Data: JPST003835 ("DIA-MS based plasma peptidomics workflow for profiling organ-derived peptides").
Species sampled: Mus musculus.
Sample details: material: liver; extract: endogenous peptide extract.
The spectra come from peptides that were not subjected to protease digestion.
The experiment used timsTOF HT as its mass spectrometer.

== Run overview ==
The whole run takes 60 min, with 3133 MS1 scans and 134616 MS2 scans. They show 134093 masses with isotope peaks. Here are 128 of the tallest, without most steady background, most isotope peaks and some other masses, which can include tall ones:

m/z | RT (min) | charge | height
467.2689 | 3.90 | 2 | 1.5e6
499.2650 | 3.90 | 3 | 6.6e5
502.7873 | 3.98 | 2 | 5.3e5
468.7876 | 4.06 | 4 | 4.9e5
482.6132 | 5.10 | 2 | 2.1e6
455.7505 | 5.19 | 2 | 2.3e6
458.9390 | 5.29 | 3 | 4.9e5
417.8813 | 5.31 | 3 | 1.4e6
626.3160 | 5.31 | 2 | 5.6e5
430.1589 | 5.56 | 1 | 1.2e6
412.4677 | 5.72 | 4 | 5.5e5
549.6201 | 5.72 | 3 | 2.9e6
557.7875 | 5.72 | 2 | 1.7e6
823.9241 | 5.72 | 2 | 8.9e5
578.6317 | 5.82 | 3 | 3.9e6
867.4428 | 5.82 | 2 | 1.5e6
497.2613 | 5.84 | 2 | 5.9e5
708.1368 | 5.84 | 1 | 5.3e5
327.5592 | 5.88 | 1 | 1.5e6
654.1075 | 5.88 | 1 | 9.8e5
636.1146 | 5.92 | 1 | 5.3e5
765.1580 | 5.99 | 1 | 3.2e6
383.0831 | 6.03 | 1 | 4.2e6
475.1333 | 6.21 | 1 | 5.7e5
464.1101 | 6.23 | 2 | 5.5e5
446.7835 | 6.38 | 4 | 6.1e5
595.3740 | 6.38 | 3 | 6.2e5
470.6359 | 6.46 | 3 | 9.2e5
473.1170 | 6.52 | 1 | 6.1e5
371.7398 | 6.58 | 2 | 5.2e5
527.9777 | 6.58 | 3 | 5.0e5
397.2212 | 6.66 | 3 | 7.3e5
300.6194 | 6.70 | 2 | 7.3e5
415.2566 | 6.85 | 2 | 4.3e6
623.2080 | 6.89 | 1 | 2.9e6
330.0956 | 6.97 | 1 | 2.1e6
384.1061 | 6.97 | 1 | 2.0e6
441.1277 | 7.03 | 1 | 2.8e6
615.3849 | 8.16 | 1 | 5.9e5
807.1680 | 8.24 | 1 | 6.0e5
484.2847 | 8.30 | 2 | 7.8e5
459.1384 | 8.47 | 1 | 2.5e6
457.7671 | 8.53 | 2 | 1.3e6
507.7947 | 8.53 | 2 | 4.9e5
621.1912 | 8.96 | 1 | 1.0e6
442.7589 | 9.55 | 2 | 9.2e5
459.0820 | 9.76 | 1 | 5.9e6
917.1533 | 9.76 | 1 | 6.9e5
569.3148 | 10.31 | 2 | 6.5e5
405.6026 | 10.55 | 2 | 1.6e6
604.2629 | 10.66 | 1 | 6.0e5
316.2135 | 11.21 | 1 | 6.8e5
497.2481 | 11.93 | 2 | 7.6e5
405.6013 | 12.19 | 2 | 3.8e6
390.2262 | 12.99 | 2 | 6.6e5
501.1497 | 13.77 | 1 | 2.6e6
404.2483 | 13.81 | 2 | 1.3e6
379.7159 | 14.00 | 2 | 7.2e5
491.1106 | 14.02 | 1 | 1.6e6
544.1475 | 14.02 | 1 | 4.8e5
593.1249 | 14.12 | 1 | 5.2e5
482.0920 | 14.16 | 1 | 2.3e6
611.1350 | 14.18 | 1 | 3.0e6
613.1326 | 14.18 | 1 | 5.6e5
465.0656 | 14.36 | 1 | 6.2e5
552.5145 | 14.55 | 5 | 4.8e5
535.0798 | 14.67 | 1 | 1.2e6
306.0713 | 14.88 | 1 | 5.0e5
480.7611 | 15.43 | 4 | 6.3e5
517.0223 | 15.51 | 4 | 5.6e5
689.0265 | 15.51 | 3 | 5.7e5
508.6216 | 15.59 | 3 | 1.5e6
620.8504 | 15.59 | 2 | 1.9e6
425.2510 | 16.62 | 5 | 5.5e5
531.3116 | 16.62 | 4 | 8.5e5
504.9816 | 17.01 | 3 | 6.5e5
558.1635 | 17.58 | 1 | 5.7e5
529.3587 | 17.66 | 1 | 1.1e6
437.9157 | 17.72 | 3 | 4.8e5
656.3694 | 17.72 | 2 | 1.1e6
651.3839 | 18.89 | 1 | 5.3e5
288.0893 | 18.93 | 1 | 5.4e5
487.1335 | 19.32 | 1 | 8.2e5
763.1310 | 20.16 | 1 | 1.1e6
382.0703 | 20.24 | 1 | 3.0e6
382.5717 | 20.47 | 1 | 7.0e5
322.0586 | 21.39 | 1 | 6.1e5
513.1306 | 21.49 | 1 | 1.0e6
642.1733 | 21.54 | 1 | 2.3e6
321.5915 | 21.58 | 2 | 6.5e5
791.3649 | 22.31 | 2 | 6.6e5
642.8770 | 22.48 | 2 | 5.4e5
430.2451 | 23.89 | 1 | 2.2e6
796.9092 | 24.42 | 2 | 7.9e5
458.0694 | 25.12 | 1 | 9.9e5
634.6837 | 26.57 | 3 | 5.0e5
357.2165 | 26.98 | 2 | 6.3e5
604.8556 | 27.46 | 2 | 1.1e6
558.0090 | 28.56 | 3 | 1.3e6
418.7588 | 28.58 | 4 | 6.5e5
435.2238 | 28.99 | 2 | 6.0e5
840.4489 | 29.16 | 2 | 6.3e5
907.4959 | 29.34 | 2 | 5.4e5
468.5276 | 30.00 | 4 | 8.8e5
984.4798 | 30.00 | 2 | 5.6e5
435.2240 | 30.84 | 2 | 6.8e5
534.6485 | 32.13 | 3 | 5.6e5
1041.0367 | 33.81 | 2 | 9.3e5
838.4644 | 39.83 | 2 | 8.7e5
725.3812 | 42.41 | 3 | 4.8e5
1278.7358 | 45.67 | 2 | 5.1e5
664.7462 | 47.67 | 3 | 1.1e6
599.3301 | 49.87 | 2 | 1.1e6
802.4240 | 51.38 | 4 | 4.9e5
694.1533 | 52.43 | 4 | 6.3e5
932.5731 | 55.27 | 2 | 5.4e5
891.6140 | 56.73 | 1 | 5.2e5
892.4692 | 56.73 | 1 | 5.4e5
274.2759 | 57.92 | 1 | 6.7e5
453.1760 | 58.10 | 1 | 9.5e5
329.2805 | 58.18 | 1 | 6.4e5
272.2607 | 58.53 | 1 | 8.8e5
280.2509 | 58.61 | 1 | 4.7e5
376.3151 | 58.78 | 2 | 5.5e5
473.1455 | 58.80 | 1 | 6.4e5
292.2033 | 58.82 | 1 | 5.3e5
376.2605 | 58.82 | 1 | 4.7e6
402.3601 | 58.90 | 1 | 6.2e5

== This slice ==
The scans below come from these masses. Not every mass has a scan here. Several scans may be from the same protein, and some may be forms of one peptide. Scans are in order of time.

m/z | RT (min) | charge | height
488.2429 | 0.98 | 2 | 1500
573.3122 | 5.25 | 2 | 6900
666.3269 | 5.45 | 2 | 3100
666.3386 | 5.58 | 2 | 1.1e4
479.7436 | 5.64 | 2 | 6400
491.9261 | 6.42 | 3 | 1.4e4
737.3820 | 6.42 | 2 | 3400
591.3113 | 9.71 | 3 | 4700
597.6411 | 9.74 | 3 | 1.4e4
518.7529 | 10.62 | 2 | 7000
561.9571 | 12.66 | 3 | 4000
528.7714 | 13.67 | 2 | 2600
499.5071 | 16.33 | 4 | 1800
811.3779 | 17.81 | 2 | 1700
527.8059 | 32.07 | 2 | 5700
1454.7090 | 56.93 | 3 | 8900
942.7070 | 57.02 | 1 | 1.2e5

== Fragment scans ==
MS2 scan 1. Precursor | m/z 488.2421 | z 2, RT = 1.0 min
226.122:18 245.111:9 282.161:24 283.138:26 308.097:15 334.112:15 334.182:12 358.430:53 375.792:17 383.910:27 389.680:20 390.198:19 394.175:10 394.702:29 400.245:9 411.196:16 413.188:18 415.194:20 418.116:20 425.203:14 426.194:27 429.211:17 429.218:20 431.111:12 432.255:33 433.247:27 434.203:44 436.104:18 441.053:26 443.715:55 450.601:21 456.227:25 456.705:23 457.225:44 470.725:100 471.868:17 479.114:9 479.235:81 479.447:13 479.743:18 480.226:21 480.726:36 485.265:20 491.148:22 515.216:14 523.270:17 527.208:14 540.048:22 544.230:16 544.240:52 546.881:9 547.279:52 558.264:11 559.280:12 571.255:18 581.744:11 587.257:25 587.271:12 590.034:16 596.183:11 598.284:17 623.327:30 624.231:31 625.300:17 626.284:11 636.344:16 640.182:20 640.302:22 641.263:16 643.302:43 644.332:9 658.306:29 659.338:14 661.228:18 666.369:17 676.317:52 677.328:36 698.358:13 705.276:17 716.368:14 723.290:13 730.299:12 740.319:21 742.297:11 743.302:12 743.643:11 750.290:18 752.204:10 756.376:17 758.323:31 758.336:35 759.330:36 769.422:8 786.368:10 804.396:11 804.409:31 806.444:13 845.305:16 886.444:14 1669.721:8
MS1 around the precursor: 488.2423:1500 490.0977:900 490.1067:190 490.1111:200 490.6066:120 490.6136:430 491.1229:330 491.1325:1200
ID: GNKEDVDKA
Estimated confidence: 99%
Not ruled out: none
Protein: Aldehyde dehydrogenase, mitochondrial (Aldh2, P47738)
Labelled peaks: prec-H2O 2+ (479.235) | b8 2+ (443.715) | b5 (544.240) | y5 (547.279) | y6 (676.317) | b6 (643.302) | b7 (758.336) | y4 (432.255) | y7 (804.409) | y6-H2O (658.306) | b3-NH3 (283.138) | b3-H2O (282.161) | b7-H2O (740.319) | b4 (429.211) | b6-H2O (625.300) | b4-H2O (411.196) | b5-NH3 (527.208) | b8 (886.444) | b6-NH3 (626.284)

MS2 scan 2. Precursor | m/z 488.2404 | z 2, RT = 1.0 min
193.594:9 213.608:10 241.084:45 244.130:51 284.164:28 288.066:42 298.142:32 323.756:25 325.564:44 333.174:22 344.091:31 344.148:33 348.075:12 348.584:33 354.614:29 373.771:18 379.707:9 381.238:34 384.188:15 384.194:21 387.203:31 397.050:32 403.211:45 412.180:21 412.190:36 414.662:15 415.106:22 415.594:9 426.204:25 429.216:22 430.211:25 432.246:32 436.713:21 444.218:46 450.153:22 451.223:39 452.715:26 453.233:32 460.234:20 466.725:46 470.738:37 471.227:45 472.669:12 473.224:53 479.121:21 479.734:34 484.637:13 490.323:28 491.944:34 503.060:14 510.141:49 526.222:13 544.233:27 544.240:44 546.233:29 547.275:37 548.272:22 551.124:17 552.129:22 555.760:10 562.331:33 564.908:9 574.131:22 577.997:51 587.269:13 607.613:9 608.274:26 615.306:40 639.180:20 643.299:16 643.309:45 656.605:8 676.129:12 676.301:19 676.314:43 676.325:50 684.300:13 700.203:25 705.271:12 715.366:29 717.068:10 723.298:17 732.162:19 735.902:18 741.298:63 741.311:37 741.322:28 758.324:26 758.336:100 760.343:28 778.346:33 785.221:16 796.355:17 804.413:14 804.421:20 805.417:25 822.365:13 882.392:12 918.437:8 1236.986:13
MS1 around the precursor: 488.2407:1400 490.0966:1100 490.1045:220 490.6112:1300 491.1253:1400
The same precursor as scan 1 and at about the same time. The peaks in common include that scan's b4, b5, b6, b7, y4, y5, y6 and y7.
ID: GNKEDVDKA
Estimated confidence: 99%
Not ruled out: none
Protein: Aldehyde dehydrogenase, mitochondrial (Aldh2, P47738)
Labelled peaks: b7 (758.336) | b6 (643.309) | y6 (676.314) | y8-NH3 2+ (451.223) | y5 (547.275) | b7-NH3 (741.311) | prec-NH3 2+ (479.734) | y4 (432.246) | b5 (544.233) | y3 (333.174) | b4 (429.216) | b4-NH3 (412.180) | y7 (804.413) | b5-H2O (526.222) | y8 (918.437)

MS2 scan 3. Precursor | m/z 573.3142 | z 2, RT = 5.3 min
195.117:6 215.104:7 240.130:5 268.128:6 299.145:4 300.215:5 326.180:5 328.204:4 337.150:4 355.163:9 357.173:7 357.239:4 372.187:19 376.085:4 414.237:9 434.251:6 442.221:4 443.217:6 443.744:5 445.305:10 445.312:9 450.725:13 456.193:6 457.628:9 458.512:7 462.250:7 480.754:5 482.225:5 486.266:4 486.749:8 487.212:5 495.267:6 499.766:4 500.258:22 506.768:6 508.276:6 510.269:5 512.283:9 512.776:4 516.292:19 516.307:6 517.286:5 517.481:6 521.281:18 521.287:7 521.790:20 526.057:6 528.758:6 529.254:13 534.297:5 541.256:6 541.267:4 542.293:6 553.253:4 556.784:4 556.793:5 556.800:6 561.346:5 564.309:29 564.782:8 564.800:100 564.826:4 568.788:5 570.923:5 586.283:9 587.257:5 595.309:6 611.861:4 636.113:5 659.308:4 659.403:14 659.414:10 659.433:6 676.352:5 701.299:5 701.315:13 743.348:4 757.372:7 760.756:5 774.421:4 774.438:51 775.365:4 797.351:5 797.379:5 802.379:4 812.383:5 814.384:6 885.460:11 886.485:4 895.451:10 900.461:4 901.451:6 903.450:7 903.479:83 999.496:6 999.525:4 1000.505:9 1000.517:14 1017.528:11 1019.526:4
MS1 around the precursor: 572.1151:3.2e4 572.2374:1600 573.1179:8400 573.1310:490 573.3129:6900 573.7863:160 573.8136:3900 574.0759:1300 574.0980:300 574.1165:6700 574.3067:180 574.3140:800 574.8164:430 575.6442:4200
ID: NKEDVDKAVK
Estimated confidence: 99%
Not ruled out: none
Protein: Aldehyde dehydrogenase, mitochondrial (Aldh2, P47738)
Labelled peaks: prec-NH3 2+ (564.800) | y8 (903.479) | y7 (774.438) | prec-H2O 2+ (564.309) | b9 2+ (500.258) | y9 2+ (516.292) | b3 (372.187) | b6 (701.315) | b8 2+ (450.725) | y8-H2O (885.460) | y6 (659.414) | int. VDKA (414.237) | b3-NH3 (355.163) | b5 (586.283) | y4 (445.312) | int. DV (215.104) | b9 (999.496) | b4 (487.212) | b7-NH3 (812.383)

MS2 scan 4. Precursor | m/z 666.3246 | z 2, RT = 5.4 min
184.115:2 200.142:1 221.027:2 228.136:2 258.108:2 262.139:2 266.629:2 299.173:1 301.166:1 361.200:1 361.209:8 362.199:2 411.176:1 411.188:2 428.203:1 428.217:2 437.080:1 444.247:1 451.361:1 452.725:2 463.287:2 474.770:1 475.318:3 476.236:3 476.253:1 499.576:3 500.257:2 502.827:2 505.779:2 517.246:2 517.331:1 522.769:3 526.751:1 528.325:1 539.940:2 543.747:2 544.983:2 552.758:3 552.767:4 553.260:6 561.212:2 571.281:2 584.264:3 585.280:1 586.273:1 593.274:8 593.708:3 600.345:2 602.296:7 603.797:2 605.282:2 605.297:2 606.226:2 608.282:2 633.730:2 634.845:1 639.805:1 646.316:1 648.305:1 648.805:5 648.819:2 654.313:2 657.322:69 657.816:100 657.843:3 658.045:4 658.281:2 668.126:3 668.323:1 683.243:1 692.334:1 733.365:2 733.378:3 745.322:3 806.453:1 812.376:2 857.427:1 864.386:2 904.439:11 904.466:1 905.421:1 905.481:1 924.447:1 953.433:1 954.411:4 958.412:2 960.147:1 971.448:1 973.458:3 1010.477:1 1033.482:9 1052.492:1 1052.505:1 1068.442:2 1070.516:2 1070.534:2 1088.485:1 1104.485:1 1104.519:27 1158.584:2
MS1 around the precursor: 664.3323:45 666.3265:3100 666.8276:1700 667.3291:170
ID: QVAEGNKEDVDK
Estimated confidence: 99%
Not ruled out: none
Protein: Aldehyde dehydrogenase, mitochondrial (Aldh2, P47738)
Labelled peaks: prec-NH3 2+ (657.816) | prec-H2O 2+ (657.322) | y10 (1104.519) | y8 (904.439) | y9 (1033.482) | b11 2+ (593.274) | y3 (361.209) | y11 2+ (602.296) | b9-NH3 (954.411) | y10 2+ (552.758) | y6 (733.378) | y4 (476.236) | b11-H2O 2+ (584.264) | int. AEG (258.108) | y5 (605.282) | b10 (1070.516) | b2 (228.136) | y8 2+ (452.725) | y9 2+ (517.246) | b4-NH3 (411.188) | y2 (262.139) | b4 (428.217) | b9 (971.448) | b10-H2O 2+ (526.751) | b9-H2O (953.433) | b10-H2O (1052.505) | a2 (200.142) | b3 (299.173)

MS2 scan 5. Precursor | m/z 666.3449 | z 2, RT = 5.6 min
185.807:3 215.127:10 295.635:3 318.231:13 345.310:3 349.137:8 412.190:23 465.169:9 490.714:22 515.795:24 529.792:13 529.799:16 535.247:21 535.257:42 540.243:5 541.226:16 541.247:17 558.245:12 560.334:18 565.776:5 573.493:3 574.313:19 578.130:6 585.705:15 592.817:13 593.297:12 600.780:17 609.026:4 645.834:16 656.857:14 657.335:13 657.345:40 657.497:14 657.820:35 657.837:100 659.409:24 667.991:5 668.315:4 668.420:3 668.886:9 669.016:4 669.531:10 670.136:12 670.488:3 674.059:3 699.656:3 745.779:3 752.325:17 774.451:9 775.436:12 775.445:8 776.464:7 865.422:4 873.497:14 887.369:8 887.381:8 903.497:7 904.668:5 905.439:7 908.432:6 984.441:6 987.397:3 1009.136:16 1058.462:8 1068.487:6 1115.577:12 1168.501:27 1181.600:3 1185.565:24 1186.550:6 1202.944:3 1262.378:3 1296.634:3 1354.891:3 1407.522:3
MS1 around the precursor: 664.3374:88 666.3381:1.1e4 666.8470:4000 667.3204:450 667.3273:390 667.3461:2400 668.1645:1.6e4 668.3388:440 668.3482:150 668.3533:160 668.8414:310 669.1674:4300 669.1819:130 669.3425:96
Compared with scan 3, this peptide measures about 186.06 Da heavier. Shared peaks include that scan's y6. Moved by the same mass, divided by the ion's charge: that scan's b3 to 558.245 (b5 here), b6 to 887.369 (b8 here), b9 to 1185.565 (b11 here), b9 2+ to 593.297 (b11 2+ here).
ID: EGNKEDVDKAVK
Estimated confidence: 90%
Not ruled out: none
Protein: Aldehyde dehydrogenase, mitochondrial (Aldh2, P47738)
Labelled peaks: prec-NH3 2+ (657.837) | y6 (659.409) | b11 (1185.565) | b4-NH3 (412.190) | b10-NH3 2+ (535.247) | y5 (560.334) | b5-NH3 (541.226) | y11-H2O 2+ (592.817) | prec-H2O 2+ (657.335) | b5 (558.245) | b11 2+ (593.297) | b8 (887.369) | b10-H2O (1068.487) | b5-H2O (540.243)

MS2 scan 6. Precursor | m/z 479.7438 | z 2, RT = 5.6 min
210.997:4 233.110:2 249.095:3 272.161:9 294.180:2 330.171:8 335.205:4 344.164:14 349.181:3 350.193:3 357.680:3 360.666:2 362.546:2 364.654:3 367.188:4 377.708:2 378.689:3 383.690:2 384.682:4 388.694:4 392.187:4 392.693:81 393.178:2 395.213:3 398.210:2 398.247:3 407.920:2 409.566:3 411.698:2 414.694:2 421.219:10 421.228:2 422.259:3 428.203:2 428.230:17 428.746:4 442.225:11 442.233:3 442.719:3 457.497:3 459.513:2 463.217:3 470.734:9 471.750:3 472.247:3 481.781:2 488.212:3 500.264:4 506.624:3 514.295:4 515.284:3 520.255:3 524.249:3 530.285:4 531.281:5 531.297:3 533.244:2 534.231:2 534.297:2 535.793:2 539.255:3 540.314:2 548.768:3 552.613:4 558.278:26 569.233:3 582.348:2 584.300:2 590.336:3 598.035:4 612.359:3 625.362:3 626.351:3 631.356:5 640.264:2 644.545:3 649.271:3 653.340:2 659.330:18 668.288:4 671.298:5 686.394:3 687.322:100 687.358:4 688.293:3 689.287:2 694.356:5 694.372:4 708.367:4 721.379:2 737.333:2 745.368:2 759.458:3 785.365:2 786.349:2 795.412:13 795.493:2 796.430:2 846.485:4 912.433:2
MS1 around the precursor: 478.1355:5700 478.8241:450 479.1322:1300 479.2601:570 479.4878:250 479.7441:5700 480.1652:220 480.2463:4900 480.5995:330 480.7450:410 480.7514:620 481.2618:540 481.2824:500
ID: YTRHEPVG
Estimated confidence: 99%
Not ruled out: none
Protein: Aldehyde dehydrogenase, mitochondrial (Aldh2, P47738)
Labelled peaks: b5 (687.322) | b6 2+ (392.693) | b4 (558.278) | a5 (659.330) | b5 2+ (344.164) | y7 (795.412) | b7 2+ (442.225) | b3 (421.219) | prec-H2O 2+ (470.734) | y3 (272.161) | a4 (530.285) | y5-H2O (520.255) | int. TRH (395.213) | y7 2+ (398.210)

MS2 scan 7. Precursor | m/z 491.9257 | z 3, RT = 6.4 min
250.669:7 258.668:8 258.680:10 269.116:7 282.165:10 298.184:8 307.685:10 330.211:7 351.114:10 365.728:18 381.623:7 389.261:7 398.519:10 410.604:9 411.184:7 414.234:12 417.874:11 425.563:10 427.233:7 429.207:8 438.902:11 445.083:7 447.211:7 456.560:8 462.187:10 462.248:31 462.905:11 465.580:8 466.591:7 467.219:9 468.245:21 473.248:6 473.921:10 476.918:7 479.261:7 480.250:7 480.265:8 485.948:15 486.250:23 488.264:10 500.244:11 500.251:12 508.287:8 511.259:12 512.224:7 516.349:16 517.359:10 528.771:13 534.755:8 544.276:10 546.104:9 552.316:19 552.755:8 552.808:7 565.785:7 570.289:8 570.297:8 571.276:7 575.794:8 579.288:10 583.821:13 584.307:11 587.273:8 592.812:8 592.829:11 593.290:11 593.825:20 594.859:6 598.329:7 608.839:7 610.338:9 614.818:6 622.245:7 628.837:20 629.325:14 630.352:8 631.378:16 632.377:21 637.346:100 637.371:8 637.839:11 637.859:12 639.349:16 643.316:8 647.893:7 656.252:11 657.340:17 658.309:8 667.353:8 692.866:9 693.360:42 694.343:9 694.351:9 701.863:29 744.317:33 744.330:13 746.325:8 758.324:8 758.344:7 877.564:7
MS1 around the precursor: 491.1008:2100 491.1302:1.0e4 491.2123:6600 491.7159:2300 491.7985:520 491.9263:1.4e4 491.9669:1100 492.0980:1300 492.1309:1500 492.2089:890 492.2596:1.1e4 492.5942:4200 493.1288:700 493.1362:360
ID: AEGNKEDVDKAVKA
Estimated confidence: 99%
Not ruled out: none
Protein: Aldehyde dehydrogenase, mitochondrial (Aldh2, P47738)
Labelled peaks: y12 2+ (637.346) | y13-NH3 2+ (693.360) | b7 (744.317) | y13 2+ (701.863) | prec-NH3 3+ (486.250) | y13 3+ (468.245) | y12-NH3 2+ (628.837) | y7 2+ (365.728) | y6 (631.378) | y5 (516.349) | y8-H2O 2+ (414.234) | b5 (500.244) | y5 2+ (258.680) | y6-NH3 2+ (307.685) | b13 2+ (692.866) | b10-H2O 2+ (534.755) | int. EGNK (429.207) | y11 2+ (608.839)

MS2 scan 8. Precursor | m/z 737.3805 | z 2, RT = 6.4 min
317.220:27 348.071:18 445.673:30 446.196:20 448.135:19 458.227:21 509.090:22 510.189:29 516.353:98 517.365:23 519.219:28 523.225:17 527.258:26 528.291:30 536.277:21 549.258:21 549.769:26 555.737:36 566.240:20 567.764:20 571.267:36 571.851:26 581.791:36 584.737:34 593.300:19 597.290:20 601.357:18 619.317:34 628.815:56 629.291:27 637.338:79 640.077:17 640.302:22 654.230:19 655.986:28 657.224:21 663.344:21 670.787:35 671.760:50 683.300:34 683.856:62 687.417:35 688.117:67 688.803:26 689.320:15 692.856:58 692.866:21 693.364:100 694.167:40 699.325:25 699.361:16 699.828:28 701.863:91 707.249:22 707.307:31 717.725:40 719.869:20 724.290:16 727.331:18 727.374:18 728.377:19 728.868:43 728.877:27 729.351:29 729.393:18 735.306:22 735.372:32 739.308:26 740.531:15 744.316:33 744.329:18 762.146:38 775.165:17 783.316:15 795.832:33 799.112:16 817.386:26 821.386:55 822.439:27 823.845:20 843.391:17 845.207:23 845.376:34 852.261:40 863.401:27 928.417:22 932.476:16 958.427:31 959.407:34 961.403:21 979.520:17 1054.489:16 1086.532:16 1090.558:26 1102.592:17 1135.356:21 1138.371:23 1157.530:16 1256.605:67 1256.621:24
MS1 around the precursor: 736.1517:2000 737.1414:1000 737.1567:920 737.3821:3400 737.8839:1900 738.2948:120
The same neutral mass as scan 7, at another charge and at about the same time. The peaks in common include that scan's b7, b13 2+, y5, y12 2+ and y13 2+.
ID: AEGNKEDVDKAVKA
Estimated confidence: 99%
Not ruled out: none
Protein: Aldehyde dehydrogenase, mitochondrial (Aldh2, P47738)
Labelled peaks: y5 (516.353) | y13 2+ (701.863) | y12 2+ (637.338) | b12 (1256.605) | b13-H2O 2+ (683.856) | b13 2+ (692.856) | b12 2+ (628.815) | prec-NH3 2+ (728.868) | b7 (744.316) | b9 (958.427) | y3 (317.220) | b6 (629.291) | prec-H2O 2+ isotope (728.877) | int. DVDK (458.227) | prec-H2O 2+ (728.377) | b8 (843.391) | y10 (1102.592) | b11 (1157.530)

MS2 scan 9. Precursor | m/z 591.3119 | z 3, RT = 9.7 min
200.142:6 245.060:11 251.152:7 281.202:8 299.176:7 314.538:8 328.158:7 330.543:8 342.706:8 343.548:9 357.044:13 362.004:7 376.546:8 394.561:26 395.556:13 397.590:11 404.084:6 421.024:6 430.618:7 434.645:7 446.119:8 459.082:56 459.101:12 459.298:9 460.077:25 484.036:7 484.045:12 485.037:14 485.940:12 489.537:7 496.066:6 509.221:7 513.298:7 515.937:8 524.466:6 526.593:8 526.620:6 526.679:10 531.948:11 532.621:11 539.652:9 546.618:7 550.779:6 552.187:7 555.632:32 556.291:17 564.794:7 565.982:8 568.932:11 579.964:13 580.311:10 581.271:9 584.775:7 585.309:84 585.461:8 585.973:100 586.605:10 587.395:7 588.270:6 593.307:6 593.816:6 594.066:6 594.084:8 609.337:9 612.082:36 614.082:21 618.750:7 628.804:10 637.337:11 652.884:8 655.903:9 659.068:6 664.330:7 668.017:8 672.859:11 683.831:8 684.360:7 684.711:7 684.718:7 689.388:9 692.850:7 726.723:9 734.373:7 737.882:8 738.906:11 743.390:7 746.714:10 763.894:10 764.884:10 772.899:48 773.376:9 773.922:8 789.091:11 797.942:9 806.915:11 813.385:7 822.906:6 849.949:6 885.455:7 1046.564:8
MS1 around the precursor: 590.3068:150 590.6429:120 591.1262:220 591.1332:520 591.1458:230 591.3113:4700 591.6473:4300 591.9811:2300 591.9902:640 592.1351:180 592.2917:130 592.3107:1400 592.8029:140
Relative to scan 4, this peptide measures about 440.28 Da heavier. Recurring here: scan 4's b3. Shifted by that mass, divided by the ion's charge: scan 4's y8 2+ to 672.859 (y13 2+ here), y10 2+ to 772.899 (y15 2+ here).
ID: QVAEGNKEDVDKAVKAA
Estimated confidence: 90%
Not ruled out: none
Protein: Aldehyde dehydrogenase, mitochondrial (Aldh2, P47738)
Labelled peaks: prec-H2O 3+ (585.309) | y15 2+ (772.899) | y13 2+ (672.859) | y15-H2O 2+ (763.894) | b6-H2O (581.271) | y5 (459.298) | y7-H2O 2+ (342.706) | b13-H2O 2+ (683.831) | y6 (587.395) | b13 2+ (692.850) | b11-NH3 2+ (584.775) | b3 (299.176) | a2 (200.142)

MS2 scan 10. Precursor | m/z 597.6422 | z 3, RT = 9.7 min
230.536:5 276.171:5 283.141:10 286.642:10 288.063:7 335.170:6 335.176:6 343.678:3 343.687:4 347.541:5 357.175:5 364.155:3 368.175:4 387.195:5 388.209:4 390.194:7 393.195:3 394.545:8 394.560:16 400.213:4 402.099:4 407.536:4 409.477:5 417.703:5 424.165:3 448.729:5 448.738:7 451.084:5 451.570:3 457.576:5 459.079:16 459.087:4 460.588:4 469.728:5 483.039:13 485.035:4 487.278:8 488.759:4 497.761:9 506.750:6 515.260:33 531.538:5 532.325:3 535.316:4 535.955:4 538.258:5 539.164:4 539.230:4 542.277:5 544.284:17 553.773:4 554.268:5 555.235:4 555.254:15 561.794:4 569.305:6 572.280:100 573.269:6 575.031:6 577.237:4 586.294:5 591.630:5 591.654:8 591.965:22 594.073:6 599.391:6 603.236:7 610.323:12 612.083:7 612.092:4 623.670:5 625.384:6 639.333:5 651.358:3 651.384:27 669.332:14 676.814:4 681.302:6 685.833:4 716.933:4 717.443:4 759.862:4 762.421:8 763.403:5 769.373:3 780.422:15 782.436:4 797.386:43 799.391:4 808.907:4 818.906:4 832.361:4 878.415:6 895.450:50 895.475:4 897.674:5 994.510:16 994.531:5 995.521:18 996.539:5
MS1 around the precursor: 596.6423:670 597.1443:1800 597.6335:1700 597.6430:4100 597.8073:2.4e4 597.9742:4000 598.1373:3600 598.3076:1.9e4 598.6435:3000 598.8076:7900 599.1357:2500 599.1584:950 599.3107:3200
ID: RTEQGPQVDETQFKK
Estimated confidence: 99%
Not ruled out: none
Protein: Aldehyde dehydrogenase, mitochondrial (Aldh2, P47738)
Labelled peaks: b5 (572.280) | y7 (895.450) | b7 (797.386) | b4 (515.260) | y5 (651.384) | prec-NH3 3+ (591.965) | y8 isotope (995.521) | a5 (544.284) | y8 (994.510) | b5-NH3 (555.254) | y6 (780.422) | b6 (669.332) | y10 2+ (610.323) | int. QGP (283.141) | b5 2+ (286.642) | y8 2+ (497.761) | y6-H2O (762.421) | b7-H2O 2+ (390.194) | y7-NH3 (878.415) | b6 2+ (335.170) | prec-H2O 3+ (591.630) | b5-H2O (554.268) | int. FK (276.171) | b3 (387.195) | y6-NH3 (763.403) | b8 2+ (448.729) | y8-H2O 2+ (488.759) | y9 2+ (561.794) | y14-H2O 2+ (808.907) | b12-NH3 2+ (676.814) | y4-H2O (532.325)

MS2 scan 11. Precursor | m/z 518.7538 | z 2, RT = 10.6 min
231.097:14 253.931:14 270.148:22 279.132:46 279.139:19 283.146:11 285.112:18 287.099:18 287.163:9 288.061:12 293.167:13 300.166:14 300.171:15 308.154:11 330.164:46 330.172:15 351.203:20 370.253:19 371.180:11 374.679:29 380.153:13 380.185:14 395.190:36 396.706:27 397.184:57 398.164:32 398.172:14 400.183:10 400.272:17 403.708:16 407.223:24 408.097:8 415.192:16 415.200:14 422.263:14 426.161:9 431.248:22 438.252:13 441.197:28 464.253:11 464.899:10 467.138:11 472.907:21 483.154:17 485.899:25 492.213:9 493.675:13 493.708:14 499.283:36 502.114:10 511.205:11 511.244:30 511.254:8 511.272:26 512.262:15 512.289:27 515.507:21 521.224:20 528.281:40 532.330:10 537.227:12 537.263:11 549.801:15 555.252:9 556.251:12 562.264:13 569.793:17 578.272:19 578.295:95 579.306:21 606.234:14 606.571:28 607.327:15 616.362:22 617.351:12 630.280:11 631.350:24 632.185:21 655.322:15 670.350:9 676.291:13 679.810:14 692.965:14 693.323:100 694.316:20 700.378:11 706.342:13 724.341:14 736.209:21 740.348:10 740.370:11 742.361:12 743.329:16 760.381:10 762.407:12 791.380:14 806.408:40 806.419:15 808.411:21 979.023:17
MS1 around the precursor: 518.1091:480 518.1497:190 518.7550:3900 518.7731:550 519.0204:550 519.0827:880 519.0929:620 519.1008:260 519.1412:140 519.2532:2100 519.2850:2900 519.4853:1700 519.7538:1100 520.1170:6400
ID: ETLDNGKPY
Estimated confidence: 99%
Not ruled out: none
Protein: Aldehyde dehydrogenase, mitochondrial (Aldh2, P47738)
Labelled peaks: y6 (693.323) | y5 (578.295) | y2 (279.132) | y7 (806.408) | y7-NH3 2+ (395.190) | b4-H2O (441.197) | int. DNG (287.099) | y7 2+ (403.708) | int. DNGK (415.192) | b2 (231.097) | int. NGK (300.166) | y6-NH3 (676.291) | b7-NH3 2+ (371.180) | b6 (630.280) | y4 (464.253) | int. LDNG (400.183)

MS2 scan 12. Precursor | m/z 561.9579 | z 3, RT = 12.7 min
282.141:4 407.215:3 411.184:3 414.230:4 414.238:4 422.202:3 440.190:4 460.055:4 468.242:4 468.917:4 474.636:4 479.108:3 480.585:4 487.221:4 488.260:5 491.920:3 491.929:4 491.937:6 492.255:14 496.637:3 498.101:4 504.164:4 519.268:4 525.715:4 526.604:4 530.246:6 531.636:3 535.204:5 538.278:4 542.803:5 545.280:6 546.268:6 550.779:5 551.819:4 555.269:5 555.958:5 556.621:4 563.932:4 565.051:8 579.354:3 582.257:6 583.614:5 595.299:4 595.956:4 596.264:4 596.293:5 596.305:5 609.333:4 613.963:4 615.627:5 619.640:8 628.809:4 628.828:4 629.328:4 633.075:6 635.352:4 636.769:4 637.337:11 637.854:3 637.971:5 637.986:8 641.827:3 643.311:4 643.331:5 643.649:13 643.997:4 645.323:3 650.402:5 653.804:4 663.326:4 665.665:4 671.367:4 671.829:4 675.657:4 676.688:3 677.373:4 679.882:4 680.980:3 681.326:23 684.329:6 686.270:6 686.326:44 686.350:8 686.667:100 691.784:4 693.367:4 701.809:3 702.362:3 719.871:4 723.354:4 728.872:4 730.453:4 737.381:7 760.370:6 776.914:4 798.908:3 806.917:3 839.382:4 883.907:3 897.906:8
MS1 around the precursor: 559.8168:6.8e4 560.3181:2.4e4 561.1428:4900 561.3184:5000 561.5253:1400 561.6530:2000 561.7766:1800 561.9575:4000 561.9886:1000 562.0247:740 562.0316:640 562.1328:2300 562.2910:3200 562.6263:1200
ID: [Gln->pyro-Glu]-QVAEGNKEDVDKAVKA
Estimated confidence: 90%
Not ruled out: none
Protein: Aldehyde dehydrogenase, mitochondrial (Aldh2, P47738)
Labelled peaks: y12 2+ (637.337) | y14 2+ (737.381) | b13 2+ (684.329) | b6 (582.257) | prec-H2O 3+ (555.958) | y10-H2O 2+ (542.803) | y10 2+ (551.819) | y12-NH3 2+ isotope (629.328) | y13 3+ (468.242) | y12-NH3 2+ (628.828) | b8 (839.382) | y7 (730.453) | b3 (282.141) | y8-H2O 2+ (414.238) | y14-NH3 2+ (728.872) | y14 3+ (491.920) | b4 (411.184)

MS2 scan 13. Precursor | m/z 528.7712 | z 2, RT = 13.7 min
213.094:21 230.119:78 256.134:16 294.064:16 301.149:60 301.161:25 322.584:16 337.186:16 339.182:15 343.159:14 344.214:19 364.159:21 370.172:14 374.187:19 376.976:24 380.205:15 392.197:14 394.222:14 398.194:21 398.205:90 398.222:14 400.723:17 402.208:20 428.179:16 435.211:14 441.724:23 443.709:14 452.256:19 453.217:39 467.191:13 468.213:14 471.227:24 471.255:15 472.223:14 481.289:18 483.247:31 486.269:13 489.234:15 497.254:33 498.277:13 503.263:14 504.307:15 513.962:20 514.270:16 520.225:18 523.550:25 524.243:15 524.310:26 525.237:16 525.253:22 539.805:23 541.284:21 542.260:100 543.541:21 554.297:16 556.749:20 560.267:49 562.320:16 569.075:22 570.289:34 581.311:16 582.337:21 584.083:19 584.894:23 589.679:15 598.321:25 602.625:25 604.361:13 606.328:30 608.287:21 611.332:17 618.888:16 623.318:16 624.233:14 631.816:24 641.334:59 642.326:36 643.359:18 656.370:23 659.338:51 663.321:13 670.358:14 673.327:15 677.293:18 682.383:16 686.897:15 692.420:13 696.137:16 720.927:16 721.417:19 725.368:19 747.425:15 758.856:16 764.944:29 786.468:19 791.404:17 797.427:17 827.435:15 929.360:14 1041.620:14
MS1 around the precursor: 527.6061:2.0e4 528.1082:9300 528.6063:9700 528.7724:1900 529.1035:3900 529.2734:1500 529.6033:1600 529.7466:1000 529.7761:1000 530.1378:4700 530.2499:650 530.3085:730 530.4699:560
ID: SAAATSAVPAPN
Estimated confidence: 90%
Not ruled out: none
Protein: Aldehyde dehydrogenase, mitochondrial (Aldh2, P47738)
Labelled peaks: b7-H2O (542.260) | y4 (398.205) | b4 (301.149) | b8-H2O (641.334) | b8 (659.338) | b7 (560.267) | b6-H2O (471.227) | b6 (489.234) | b10 (827.435)

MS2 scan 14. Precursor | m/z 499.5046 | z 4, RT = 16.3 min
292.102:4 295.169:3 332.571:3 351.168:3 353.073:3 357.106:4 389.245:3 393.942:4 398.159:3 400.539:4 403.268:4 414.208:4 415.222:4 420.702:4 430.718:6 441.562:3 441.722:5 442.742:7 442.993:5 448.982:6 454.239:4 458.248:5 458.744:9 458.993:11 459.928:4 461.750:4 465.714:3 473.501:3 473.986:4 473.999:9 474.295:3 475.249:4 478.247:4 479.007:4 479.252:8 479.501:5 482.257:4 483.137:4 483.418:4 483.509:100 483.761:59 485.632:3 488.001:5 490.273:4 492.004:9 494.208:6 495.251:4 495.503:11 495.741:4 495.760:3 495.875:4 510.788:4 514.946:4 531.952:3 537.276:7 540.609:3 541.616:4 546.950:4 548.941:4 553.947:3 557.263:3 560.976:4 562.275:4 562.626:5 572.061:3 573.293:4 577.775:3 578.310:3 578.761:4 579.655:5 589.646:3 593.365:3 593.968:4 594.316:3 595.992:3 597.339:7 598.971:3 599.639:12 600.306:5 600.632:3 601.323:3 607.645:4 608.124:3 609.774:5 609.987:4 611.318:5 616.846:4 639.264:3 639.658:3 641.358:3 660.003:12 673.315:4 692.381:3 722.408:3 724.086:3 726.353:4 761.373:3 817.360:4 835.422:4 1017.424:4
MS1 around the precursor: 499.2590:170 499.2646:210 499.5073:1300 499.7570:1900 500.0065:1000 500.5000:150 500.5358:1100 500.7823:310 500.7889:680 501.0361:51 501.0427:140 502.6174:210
ID: SPWRRM[Oxidation]DASDRGRLLY
Estimated confidence: 60%
Not ruled out: something unlisted (prob. 40%)
Protein: Aldehyde dehydrogenase, mitochondrial (Aldh2, P47738), if the peptide is right
Labelled peaks: prec-CH4SO 4+ (483.509) | prec-CH4SO 4+ isotope (483.761) | b10 2+ (609.774) | prec-NH3 4+ (495.251) | y12-NH3 2+ (726.353) | y8 2+ (490.273) | y2 (295.169) | y6 2+ (389.245)

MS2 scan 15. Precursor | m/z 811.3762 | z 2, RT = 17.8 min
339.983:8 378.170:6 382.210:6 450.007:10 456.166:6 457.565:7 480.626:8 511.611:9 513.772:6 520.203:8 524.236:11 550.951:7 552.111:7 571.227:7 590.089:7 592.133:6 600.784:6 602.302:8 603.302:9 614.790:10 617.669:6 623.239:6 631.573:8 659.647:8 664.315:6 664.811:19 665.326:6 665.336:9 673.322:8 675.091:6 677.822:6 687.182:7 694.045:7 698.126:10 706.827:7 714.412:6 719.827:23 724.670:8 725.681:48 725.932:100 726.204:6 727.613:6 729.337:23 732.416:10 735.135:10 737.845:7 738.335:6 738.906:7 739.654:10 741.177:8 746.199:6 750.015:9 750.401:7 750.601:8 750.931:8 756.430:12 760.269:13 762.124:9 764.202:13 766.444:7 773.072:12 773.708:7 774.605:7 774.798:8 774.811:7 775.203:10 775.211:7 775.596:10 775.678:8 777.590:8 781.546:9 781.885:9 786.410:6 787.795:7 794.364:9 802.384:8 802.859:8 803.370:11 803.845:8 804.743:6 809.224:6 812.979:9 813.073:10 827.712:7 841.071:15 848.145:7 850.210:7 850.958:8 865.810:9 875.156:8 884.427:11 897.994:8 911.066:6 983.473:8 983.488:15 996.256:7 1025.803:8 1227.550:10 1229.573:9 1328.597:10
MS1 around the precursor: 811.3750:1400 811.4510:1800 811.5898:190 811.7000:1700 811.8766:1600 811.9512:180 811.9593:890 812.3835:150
ID: SRTEQGPQVDETQF
Estimated confidence: 90%
Not ruled out: none
Protein: Aldehyde dehydrogenase, mitochondrial (Aldh2, P47738)
Labelled peaks: b13-H2O 2+ (719.827) | b12 2+ (664.811) | b9 (983.488) | b8 (884.427) | y4 (524.236) | b12 (1328.597) | b11 (1227.550) | prec-NH3 2+ (802.859) | prec-H2O 2+ (802.384) | y3-NH3 (378.170) | y6 (738.335)

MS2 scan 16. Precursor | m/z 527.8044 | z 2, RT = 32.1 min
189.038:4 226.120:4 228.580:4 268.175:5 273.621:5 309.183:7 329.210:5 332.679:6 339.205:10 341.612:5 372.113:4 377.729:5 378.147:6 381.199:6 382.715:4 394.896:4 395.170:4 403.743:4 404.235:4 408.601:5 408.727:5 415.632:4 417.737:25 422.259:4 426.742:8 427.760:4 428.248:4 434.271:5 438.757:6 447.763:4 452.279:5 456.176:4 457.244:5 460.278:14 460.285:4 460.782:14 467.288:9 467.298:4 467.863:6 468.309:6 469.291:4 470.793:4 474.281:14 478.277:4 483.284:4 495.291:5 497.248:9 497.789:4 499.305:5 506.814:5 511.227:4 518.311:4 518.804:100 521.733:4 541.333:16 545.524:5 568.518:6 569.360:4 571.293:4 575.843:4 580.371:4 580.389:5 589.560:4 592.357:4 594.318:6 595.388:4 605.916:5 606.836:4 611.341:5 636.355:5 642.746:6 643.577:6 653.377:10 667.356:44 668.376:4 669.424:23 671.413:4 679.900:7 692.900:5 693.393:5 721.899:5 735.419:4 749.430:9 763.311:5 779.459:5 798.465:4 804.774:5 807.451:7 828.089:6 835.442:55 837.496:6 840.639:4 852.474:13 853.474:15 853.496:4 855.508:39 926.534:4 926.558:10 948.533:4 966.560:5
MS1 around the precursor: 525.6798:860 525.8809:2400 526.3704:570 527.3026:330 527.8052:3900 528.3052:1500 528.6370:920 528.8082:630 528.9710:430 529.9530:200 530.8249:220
ID: QAWKLGPALA
Estimated confidence: 99%
Not ruled out: none
Protein: Aldehyde dehydrogenase, mitochondrial (Aldh2, P47738)
Labelled peaks: prec-H2O 2+ (518.804) | b8-NH3 (835.442) | b6-NH3 (667.356) | y8 (855.508) | b8-H2O 2+ (417.737) | y7 (669.424) | y6 (541.333) | b9-H2O 2+ (474.281) | b8 (852.474) | int. LGPA (339.205) | b4-NH3 (497.248) | b8 2+ (426.742) | int. AWKL (499.305) | int. GPA (226.120) | y5 (428.248) | b9 2+ (483.284) | b9-NH3 (948.533) | b7-NH3 2+ (382.715) | y9 (926.534)

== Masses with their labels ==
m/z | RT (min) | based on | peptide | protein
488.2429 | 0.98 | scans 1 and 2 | GNKEDVDKA | Aldh2
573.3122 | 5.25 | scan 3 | NKEDVDKAVK | Aldh2
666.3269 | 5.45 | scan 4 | QVAEGNKEDVDK | Aldh2
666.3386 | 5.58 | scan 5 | EGNKEDVDKAVK | Aldh2
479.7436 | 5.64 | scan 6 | YTRHEPVG | Aldh2
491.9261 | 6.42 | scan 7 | AEGNKEDVDKAVKA | Aldh2
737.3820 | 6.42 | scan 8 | AEGNKEDVDKAVKA | Aldh2
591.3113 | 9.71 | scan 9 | QVAEGNKEDVDKAVKAA | Aldh2
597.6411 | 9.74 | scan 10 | RTEQGPQVDETQFKK | Aldh2
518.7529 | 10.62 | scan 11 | ETLDNGKPY | Aldh2
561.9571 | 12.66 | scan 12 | [Gln->pyro-Glu]-QVAEGNKEDVDKAVKA | Aldh2
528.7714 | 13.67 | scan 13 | SAAATSAVPAPN | Aldh2
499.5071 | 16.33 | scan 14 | SPWRRM[Oxidation]DASDRGRLLY (uncertain) | Aldh2, if the peptide is right
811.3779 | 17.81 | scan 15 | SRTEQGPQVDETQF | Aldh2
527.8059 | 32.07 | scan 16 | QAWKLGPALA | Aldh2
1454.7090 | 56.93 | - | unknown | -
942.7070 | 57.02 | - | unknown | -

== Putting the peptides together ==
- Scans 1, 2, 3, 4, 5, 6, 7, 8, 9, 10, 11, 12, 13, 15 and 16: 13 peptides of Aldehyde dehydrogenase, mitochondrial (Aldh2, P47738). These scans cover residues 20-31, 69-85, 125-133, 172-179, 194-203 and 356-371 of its 519 residues. Scan 14 may belong here too.